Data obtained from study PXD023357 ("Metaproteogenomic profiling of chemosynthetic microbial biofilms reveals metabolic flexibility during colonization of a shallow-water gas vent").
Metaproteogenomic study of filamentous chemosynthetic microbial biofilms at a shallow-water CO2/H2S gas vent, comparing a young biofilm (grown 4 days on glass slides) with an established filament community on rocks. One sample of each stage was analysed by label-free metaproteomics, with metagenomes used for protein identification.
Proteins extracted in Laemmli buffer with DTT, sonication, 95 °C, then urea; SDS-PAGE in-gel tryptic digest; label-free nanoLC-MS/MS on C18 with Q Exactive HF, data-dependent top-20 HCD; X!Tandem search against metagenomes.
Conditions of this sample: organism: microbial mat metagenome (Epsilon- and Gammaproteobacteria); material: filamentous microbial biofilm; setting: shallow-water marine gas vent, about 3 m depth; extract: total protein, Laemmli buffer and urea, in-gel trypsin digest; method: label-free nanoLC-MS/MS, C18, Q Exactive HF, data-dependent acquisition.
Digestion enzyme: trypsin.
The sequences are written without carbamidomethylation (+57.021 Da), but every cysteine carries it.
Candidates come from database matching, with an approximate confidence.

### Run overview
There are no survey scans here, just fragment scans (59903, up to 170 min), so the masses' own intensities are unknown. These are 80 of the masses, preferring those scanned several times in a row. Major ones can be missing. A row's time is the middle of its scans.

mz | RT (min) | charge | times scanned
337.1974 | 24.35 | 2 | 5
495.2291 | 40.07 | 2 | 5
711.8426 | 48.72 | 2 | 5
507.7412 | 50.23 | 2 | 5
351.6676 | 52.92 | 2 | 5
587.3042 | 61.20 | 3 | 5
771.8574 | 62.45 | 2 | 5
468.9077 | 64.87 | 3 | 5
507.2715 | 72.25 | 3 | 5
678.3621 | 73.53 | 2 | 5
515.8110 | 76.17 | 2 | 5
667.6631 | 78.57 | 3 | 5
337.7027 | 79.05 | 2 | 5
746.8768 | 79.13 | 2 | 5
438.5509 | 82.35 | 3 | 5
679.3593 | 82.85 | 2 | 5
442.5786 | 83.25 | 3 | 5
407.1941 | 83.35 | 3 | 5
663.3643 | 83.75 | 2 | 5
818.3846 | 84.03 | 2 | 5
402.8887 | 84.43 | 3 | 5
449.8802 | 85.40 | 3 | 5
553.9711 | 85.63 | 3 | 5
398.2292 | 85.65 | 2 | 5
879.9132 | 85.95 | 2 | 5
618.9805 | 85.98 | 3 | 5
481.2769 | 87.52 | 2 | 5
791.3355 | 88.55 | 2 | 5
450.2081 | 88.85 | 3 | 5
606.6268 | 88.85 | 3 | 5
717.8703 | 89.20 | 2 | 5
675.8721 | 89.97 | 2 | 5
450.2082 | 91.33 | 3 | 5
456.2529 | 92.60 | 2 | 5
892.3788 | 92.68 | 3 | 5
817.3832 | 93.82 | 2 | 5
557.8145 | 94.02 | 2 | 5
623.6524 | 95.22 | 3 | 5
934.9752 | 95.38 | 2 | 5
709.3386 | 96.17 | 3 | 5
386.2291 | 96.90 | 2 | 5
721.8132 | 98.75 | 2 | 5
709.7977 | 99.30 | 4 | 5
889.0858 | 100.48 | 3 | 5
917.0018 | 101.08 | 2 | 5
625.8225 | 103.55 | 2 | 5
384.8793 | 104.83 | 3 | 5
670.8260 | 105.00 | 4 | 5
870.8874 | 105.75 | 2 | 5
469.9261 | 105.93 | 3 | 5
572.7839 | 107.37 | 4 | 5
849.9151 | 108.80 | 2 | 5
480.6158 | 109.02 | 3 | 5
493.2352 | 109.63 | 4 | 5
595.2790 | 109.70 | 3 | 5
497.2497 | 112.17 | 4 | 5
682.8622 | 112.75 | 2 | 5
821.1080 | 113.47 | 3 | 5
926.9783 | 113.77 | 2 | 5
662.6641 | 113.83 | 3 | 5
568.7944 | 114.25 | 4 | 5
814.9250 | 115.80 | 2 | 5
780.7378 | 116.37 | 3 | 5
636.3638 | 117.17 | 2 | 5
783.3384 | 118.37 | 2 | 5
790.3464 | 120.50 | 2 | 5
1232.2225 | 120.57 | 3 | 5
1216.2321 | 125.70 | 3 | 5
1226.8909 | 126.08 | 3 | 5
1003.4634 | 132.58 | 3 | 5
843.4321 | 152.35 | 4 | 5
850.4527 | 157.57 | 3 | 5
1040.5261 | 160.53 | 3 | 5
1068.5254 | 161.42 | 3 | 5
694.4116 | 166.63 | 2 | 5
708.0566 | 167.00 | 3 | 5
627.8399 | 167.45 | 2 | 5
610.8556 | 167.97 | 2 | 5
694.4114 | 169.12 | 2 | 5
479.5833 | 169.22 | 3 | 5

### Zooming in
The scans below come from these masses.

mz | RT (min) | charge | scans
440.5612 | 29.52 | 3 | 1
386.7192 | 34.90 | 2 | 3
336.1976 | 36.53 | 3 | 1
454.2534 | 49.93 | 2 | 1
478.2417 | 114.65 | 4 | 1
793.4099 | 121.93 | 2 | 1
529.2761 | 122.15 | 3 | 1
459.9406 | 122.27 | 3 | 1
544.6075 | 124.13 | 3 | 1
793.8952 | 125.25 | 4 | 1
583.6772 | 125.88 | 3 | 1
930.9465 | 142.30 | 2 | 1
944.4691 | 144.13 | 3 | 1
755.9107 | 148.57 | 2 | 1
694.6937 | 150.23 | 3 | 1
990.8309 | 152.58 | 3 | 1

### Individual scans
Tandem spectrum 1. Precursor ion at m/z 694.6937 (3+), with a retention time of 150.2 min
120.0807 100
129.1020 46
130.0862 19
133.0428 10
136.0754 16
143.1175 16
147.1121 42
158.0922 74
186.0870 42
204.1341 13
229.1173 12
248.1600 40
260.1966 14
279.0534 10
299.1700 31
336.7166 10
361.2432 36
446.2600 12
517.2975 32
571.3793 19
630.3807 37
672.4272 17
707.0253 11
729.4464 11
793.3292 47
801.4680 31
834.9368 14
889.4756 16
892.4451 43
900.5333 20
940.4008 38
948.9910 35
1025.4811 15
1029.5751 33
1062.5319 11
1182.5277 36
Ions assigned:
ion	m/z
F immonium	120.0807
y1-H2O	129.1020
y1-NH3	130.0862
y1	147.1121
a2	158.0922
b2	186.0870
internal LD	229.1173
y2	248.1600
b3	299.1700
y6++	336.7166
y3	361.2432
y5	571.3793
y6	672.4272
b7	793.3292
y7	801.4680
y14++	834.9368
y15++	892.4451
y8	900.5333
b8	940.4008
y16++	948.9910
y9	1029.5751
b10	1182.5277
Plausible peptides:
1. NALDELDFLEVETPIITK + a sodium ion in place of a proton (+21.982 Da) (site open) | probable, 90%

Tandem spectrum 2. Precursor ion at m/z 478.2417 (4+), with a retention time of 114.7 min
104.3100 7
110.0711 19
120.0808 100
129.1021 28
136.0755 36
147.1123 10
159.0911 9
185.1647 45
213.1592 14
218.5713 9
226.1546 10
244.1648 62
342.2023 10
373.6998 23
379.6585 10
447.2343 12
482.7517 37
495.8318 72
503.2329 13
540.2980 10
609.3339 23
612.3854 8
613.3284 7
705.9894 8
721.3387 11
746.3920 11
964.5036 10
Ions assigned:
ion	m/z
H immonium	110.0711
F immonium	120.0808
y1-H2O	129.1021
y1	147.1123
a2	185.1647
b2	213.1592
y2-H2O	226.1546
y2	244.1648
b3	342.2023
y6++	373.6998
y7++	447.2343
y8++	482.7517
internal HDLH	503.2329
y5	609.3339
y6	746.3920
y8	964.5036
Plausible peptides:
1. VLENDDFIAFHDLHPK | secure, 99%

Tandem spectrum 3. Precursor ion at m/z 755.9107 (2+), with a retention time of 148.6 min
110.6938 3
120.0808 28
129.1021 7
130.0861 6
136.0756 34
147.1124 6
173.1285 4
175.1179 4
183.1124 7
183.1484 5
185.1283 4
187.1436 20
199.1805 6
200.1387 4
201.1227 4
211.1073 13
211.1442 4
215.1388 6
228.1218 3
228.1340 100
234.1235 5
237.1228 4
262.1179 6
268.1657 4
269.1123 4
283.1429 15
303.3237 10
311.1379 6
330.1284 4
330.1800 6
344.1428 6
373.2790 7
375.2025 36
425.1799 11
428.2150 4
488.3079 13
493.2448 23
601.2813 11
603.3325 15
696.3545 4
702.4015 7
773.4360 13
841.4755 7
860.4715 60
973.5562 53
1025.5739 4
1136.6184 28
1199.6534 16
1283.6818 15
Ions assigned: -
Plausible peptides: unknown

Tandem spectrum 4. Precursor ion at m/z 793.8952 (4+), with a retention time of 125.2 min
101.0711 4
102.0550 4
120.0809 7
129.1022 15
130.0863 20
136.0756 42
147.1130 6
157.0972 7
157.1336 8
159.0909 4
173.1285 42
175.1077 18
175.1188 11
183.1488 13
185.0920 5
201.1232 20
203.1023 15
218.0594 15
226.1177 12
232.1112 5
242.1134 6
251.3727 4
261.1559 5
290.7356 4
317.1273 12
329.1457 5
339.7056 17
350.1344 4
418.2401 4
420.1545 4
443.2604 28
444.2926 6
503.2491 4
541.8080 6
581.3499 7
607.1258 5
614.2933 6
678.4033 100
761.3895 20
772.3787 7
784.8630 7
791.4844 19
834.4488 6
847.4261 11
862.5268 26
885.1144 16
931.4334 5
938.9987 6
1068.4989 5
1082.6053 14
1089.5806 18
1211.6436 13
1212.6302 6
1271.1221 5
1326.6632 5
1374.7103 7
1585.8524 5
Ions assigned:
ion	m/z
E immonium	102.0550
internal GV-CO	129.1022
Y immonium	136.0756
internal GV	157.0972
internal TV-CO	173.1285
a2	175.1077
y1	175.1188
b2-H2O	185.0920
internal TV	201.1232
b2	203.1023
internal GC	218.0594
b3-H2O	242.1134
internal GCV	317.1273
internal GDGV	329.1457
y6++	339.7056
internal YEG	350.1344
b4	420.1545
y4	444.2926
internal PIYE	503.2491
y10++	541.8080
y5	581.3499
b6-H2O	614.2933
y6	678.4033
y7	791.4844
y8	862.5268
y10	1082.6053
y11	1211.6436
y23++	1212.6302
y25++	1326.6632
y12	1374.7103
Plausible peptides:
1. TTGCVLDSGDGVSHTVPIYEGYALPHAVVR isolated at M+2 | probable, 90%

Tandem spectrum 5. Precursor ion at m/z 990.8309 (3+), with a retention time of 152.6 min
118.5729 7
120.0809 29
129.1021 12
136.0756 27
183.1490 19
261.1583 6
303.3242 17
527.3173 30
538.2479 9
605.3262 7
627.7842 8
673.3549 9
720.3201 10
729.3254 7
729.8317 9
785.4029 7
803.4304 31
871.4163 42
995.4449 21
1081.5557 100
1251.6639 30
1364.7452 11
Ions assigned:
ion	m/z
F immonium	120.0809
y1-H2O	129.1021
Y immonium	136.0756
internal FL	261.1583
y4	538.2479
internal PISFVE	673.3549
b15++	729.8317
y7	871.4163
y9	1081.5557
y11	1251.6639
y12	1364.7452
Plausible peptides:
1. KVENTGAHDTYGAGGFLGIPISFVEFDK isolated at M+1 | uncertain, 60%

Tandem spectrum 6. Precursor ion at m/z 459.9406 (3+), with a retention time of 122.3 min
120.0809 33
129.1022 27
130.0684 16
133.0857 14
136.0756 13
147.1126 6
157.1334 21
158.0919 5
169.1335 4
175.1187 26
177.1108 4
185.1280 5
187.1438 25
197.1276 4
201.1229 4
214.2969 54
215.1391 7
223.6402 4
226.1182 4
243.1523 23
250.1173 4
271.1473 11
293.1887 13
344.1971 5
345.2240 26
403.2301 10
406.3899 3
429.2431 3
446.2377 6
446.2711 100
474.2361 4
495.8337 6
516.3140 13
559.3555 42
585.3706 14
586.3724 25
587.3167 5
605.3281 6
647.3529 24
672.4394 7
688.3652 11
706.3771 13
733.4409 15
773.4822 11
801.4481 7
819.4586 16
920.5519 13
Ions assigned:
ion	m/z
F immonium	120.0809
y1-NH3	158.0919
y1	175.1187
a2	187.1438
b2-H2O	197.1276
b2	215.1391
y4++	223.6402
y3	345.2240
y4-NH3	429.2431
y4	446.2711
y9-NH3++	516.3140
y5	559.3555
b5-H2O	587.3167
b5	605.3281
y6	672.4394
b6-H2O	688.3652
b6	706.3771
y7	773.4822
b7-H2O	801.4481
b7	819.4586
y8	920.5519
Plausible peptides:
1. ITDKFTLITGLR | secure, 99%

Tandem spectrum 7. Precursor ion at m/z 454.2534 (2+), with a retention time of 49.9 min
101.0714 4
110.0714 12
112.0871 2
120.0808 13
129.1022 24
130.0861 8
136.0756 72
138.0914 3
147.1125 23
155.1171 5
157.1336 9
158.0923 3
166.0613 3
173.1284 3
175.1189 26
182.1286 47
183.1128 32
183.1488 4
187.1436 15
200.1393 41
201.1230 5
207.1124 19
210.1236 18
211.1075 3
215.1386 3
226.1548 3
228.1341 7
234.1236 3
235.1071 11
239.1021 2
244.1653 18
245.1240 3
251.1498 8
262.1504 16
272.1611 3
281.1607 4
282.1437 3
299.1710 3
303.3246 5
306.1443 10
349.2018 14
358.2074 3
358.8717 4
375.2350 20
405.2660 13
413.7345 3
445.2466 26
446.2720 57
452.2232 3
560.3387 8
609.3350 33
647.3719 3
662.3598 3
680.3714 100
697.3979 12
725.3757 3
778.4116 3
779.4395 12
Ions assigned:
ion	m/z
a1	101.0714
R-NH3 immonium	112.0871
F immonium	120.0808
y1-NH3	158.0923
internal IS-CO	173.1284
y1	175.1189
internal IS-H2O	183.1128
a2	200.1393
internal IS	201.1230
internal SF-CO	207.1124
b2-H2O	210.1236
b2-NH3	211.1075
b2	228.1341
internal SF	235.1071
y2-NH3	245.1240
y2	262.1504
b3-H2O	281.1607
b3-NH3	282.1437
b3	299.1710
internal ASF	306.1443
y3-NH3	358.2074
y3	375.2350
precursor-H2O++	445.2466
y5	609.3350
y6-H2O	662.3598
y6	680.3714
y7	779.4395
Plausible peptides:
1. QVASFISR | probable, 90%

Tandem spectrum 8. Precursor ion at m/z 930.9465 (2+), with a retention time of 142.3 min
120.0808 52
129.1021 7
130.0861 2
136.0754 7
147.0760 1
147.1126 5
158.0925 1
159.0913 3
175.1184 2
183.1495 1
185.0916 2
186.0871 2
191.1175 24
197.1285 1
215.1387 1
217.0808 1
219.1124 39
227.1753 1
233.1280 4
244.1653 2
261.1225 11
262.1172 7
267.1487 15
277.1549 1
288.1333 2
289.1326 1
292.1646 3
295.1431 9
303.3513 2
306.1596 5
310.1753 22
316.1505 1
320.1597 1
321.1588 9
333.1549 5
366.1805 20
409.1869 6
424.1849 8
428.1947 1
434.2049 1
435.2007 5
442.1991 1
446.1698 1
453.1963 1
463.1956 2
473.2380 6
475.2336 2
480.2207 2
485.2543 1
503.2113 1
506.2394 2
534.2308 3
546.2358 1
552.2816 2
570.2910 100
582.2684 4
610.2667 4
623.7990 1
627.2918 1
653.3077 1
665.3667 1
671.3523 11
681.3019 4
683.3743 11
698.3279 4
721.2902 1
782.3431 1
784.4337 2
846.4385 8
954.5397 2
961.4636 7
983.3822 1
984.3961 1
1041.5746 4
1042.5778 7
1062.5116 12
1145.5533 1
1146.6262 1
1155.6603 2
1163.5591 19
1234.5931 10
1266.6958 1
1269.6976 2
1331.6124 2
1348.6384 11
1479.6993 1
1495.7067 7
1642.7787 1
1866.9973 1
Ions assigned:
ion	m/z
F immonium	120.0808
y1-H2O	129.1021
y1-NH3	130.0861
Y immonium	136.0754
y1	147.1126
internal NA-CO	158.0925
internal NA	186.0871
a2	191.1175
internal TD	217.0808
b2	219.1124
internal PY-CO	233.1280
internal PY	261.1225
internal FN	262.1172
internal FF-CO	267.1487
internal YL	277.1549
y2-H2O	292.1646
internal FF	295.1431
y2	310.1753
internal FNA	333.1549
b3	366.1805
internal FFN	409.1869
internal PYY	424.1849
internal FNAT	434.2049
y3	473.2380
internal FFNA	480.2207
y4-H2O	552.2816
y4	570.2910
b5-NH3	610.2667
b5	627.2918
b6-NH3	681.3019
y5	683.3743
b6	698.3279
b7-NH3	782.3431
y6	846.4385
y7	961.4636
y8	1062.5116
y9-H2O	1145.5533
y9	1163.5591
y10	1234.5931
y11-NH3	1331.6124
y11	1348.6384
y12	1495.7067
y13	1642.7787
Plausible peptides:
1. AFFFNATTDYLPYYK | secure, 99%

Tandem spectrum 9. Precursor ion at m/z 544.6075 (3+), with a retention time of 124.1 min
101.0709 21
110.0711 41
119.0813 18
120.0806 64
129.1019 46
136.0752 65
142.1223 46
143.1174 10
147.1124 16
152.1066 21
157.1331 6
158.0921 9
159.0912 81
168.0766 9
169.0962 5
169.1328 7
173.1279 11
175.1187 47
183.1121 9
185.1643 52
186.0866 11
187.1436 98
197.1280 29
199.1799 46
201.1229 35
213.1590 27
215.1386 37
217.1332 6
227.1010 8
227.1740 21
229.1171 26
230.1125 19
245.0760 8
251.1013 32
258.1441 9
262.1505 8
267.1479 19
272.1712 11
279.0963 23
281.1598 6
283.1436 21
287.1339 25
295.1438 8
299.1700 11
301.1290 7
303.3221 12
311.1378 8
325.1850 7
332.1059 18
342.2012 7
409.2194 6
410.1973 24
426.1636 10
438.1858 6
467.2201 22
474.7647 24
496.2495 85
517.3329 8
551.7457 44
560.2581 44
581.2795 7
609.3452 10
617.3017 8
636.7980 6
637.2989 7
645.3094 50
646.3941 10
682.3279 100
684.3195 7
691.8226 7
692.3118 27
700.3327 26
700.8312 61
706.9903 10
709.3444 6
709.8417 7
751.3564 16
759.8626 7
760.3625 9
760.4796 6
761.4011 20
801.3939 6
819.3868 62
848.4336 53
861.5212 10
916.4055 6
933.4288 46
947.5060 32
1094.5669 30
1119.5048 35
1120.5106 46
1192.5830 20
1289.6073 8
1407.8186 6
Ions assigned:
ion	m/z
Q immonium	101.0709
H immonium	110.0711
F immonium	120.0806
y1-NH3	158.0921
W immonium	159.0912
y1	175.1187
internal QG	186.0866
a2	187.1436
b2-H2O	197.1280
b2	215.1386
internal TQ	230.1125
y2	262.1505
internal TQG	287.1339
internal QGI	299.1700
internal WN	301.1290
b3-H2O	325.1850
y3	409.2194
y6++	410.1973
internal WNH	438.1858
y7++	467.2201
y4	496.2495
y8-NH3++	551.7457
y8++	560.2581
y10-NH3++	636.7980
y10-NH3++ isotope	637.2989
y10++	645.3094
y5	682.3279
y11-H2O++	700.3327
y11-NH3++	700.8312
y11++	709.3444
y11++ isotope	709.8417
y12-NH3++	751.3564
y12++	759.8626
y12++ isotope	760.3625
y6	819.3868
y7-NH3	916.4055
y7	933.4288
y8	1119.5048
y8 isotope	1120.5106
y10	1289.6073
Plausible peptides:
1. LTQGIWNHWSFSR | secure, 99%

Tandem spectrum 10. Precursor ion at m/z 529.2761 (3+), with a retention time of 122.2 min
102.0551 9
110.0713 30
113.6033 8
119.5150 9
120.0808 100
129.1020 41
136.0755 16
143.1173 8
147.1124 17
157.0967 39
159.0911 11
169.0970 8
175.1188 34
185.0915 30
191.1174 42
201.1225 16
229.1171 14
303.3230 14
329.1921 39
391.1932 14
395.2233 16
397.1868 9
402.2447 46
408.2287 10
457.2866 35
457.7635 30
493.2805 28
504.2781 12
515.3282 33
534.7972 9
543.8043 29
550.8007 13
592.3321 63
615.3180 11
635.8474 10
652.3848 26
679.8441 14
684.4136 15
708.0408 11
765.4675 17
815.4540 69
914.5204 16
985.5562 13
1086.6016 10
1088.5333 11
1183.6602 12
Ions assigned:
ion	m/z
E immonium	102.0551
W immonium	159.0911
y1	175.1188
y3	329.1921
y7++	408.2287
y4	457.2866
y8++	457.7635
y9++	550.8007
y10++	615.3180
y11++	679.8441
y6	684.4136
y7	815.4540
y8	914.5204
Plausible peptides:
1. GAVEEWVMNIKPGR | secure, 98%

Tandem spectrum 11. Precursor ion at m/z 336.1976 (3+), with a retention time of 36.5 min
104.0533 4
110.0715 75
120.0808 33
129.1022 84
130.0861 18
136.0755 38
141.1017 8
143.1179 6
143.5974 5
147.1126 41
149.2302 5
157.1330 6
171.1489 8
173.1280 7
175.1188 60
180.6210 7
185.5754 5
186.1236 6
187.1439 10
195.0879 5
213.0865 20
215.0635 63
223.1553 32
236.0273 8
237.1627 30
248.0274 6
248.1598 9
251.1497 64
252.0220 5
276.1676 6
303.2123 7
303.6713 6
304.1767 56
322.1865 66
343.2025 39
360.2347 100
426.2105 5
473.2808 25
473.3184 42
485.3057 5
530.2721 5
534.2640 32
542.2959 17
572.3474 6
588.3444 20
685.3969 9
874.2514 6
Ions assigned:
ion	m/z
H immonium	110.0715
y2-NH3++	143.5974
y1	175.1188
y3++	180.6210
internal GK	186.1236
internal PD	213.0865
a2	223.1553
y4++	237.1627
b2	251.1497
y2	303.2123
b3-H2O	304.1767
b3	322.1865
y6++	343.2025
y3	360.2347
y4	473.3184
b5	534.2640
y5	588.3444
y6	685.3969
Plausible peptides:
1. HLAPDLGKR | secure, 99%

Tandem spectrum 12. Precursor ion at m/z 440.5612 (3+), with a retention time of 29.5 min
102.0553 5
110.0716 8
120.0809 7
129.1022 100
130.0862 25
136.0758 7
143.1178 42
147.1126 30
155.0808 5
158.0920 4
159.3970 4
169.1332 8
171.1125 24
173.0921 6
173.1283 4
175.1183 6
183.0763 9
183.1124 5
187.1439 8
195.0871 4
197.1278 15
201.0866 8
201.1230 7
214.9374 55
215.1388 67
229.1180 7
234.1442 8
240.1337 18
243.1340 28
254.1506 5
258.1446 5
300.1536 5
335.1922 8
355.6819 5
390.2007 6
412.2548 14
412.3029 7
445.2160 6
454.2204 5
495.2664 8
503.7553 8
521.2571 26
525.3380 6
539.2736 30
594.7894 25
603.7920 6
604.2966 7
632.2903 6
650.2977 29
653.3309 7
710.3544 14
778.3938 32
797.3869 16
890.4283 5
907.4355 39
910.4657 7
Ions assigned:
ion	m/z
E immonium	102.0553
y1-H2O	129.1022
y1-NH3	130.0862
internal AV-CO	143.1178
y1	147.1126
internal AV	171.1125
internal EA-CO	173.0921
internal EA-H2O	183.0763
internal EA	201.0866
internal VQ(deam)-CO	201.1230
a2	215.1388
internal VQ(deam)	229.1180
y2	234.1442
b2	243.1340
internal Q(deam)K	258.1446
internal EAV	300.1536
y3	335.1922
y8-H2O++	445.2160
y8++	454.2204
y9++	503.7553
y5	521.2571
y10++	539.2736
y11-H2O++	594.7894
y11++	603.7920
y11++ isotope	604.2966
y6-H2O	632.2903
y6	650.2977
y7	778.3938
y8	907.4355
Plausible peptides:
1. IEAVQ(deam)KEGETSK | secure, 99%

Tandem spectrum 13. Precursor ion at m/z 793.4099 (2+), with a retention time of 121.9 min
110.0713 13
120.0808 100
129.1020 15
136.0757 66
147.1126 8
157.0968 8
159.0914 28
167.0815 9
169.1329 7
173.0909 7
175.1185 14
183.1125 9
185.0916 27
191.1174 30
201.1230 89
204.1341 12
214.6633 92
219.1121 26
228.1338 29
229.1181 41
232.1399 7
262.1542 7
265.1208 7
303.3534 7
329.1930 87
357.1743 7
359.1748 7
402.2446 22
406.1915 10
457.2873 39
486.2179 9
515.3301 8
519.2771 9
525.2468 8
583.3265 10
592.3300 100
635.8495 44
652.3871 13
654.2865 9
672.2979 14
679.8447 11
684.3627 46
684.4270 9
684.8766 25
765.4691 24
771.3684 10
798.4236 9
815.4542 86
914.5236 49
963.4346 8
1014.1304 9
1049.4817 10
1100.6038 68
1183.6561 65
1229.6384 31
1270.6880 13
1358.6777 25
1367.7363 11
The same neutral mass as scan 10, in a different charge state and at about the same time. Shared peaks include scan 10's y1, y3, y4, y7, y8 and y11++.
Ions assigned:
ion	m/z
W immonium	159.0914
y1	175.1185
b3	228.1338
y2	232.1399
y3	329.1930
b4	357.1743
internal MNI	359.1748
y4	457.2873
b5	486.2179
b6-H2O	654.2865
b6	672.2979
y11++	679.8447
b7	771.3684
y7-NH3	798.4236
y7	815.4542
y8	914.5236
y9	1100.6038
y10	1229.6384
y11	1358.6777
Plausible peptides:
1. GAVEEWVMNIKPGR | secure, 99%

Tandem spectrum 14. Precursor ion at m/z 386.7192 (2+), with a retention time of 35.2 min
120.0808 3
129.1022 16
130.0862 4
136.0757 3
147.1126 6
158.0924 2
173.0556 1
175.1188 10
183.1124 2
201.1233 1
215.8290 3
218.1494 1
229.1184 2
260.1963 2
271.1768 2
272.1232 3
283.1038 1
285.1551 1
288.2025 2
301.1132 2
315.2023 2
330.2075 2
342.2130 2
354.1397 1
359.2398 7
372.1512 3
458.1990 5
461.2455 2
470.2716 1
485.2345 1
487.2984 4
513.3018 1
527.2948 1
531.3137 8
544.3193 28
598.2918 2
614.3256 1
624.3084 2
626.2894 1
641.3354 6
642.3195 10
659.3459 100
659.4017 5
Ions assigned:
ion	m/z
y1-NH3	158.0924
internal N(deam)G	173.0556
y1	175.1188
a2	201.1233
b2	229.1184
y2-NH3	271.1768
y2	288.2025
internal N(deam)GQ	301.1132
y3-NH3	342.2130
y3	359.2398
internal N(deam)GQA	372.1512
y4-NH3	470.2716
b5	485.2345
y4	487.2984
y5-NH3	527.2948
y5	544.3193
y6-NH3	642.3195
y6	659.3459
Plausible peptides:
1. IN(deam)GQAIR | secure, 99%

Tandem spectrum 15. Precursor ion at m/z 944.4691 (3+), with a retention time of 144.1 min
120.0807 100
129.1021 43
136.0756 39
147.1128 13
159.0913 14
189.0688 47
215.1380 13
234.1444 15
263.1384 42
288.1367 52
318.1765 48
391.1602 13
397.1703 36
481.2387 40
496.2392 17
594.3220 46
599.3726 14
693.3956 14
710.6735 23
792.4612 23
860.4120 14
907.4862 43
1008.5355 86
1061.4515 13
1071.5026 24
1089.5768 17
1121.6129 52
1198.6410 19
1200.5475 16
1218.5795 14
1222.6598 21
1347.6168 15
Ions assigned:
ion	m/z
F immonium	120.0807
y1-H2O	129.1021
Y immonium	136.0756
y1	147.1128
b2	189.0688
internal TL	215.1380
b3	288.1367
y3	318.1765
internal FEN	391.1602
y4	481.2387
y5	594.3220
y6	693.3956
Plausible peptides:
1. MGVLGQDHYAFENFTLKDAVLYGNK isolated at M+1 | probable, 90%

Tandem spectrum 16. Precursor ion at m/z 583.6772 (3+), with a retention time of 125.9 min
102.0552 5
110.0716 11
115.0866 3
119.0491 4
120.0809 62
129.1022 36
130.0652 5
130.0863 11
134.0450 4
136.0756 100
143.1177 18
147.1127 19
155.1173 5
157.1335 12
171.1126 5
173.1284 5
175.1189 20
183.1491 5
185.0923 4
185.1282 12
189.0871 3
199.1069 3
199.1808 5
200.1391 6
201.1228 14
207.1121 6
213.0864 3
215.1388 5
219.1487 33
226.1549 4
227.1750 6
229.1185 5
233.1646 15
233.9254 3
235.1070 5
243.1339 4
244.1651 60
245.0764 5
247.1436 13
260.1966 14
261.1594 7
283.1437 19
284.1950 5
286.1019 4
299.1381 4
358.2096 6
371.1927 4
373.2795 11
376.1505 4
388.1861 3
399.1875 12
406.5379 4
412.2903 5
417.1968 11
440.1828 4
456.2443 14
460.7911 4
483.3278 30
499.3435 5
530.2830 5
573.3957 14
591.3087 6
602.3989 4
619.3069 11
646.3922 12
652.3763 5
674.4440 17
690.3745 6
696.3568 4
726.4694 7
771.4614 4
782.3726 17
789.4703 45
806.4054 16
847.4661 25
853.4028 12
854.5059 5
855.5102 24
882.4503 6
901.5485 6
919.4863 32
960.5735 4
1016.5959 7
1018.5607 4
Ions assigned:
ion	m/z
y1-H2O	129.1022
y1-NH3	130.0863
Y immonium	136.0756
y1	147.1127
b2	200.1391
b5-H2O++	233.1646
y2	260.1966
internal AVL	284.1950
b7-H2O++	358.2096
y3	373.2795
b4	412.2903
internal LDTS	417.1968
b5	483.3278
y5	573.3957
b6	646.3922
y6	674.4440
y7-H2O	771.4614
y7	789.4703
b9	847.4661
y10	1016.5959
Plausible peptides:
1. KAVLAYSGGLDTSIILK | secure, 99%

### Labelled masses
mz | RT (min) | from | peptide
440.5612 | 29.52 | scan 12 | IEAVQ(deam)KEGETSK
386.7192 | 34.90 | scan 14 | IN(deam)GQAIR
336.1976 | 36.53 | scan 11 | HLAPDLGKR
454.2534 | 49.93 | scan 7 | QVASFISR
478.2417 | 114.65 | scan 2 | VLENDDFIAFHDLHPK
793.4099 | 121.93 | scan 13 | GAVEEWVMNIKPGR
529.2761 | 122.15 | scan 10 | GAVEEWVMNIKPGR
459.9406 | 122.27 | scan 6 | ITDKFTLITGLR
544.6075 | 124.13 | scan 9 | LTQGIWNHWSFSR
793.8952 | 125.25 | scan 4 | TTGCVLDSGDGVSHTVPIYEGYALPHAVVR isolated at M+2
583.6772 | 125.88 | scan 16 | KAVLAYSGGLDTSIILK
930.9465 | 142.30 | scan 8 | AFFFNATTDYLPYYK
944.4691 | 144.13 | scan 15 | MGVLGQDHYAFENFTLKDAVLYGNK isolated at M+1
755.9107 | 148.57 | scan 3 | no label
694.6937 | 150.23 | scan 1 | NALDELDFLEVETPIITK, carrying a sodium ion in place of a proton (+21.982 Da) at an undetermined site
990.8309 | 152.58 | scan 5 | KVENTGAHDTYGAGGFLGIPISFVEFDK isolated at M+1 (uncertain)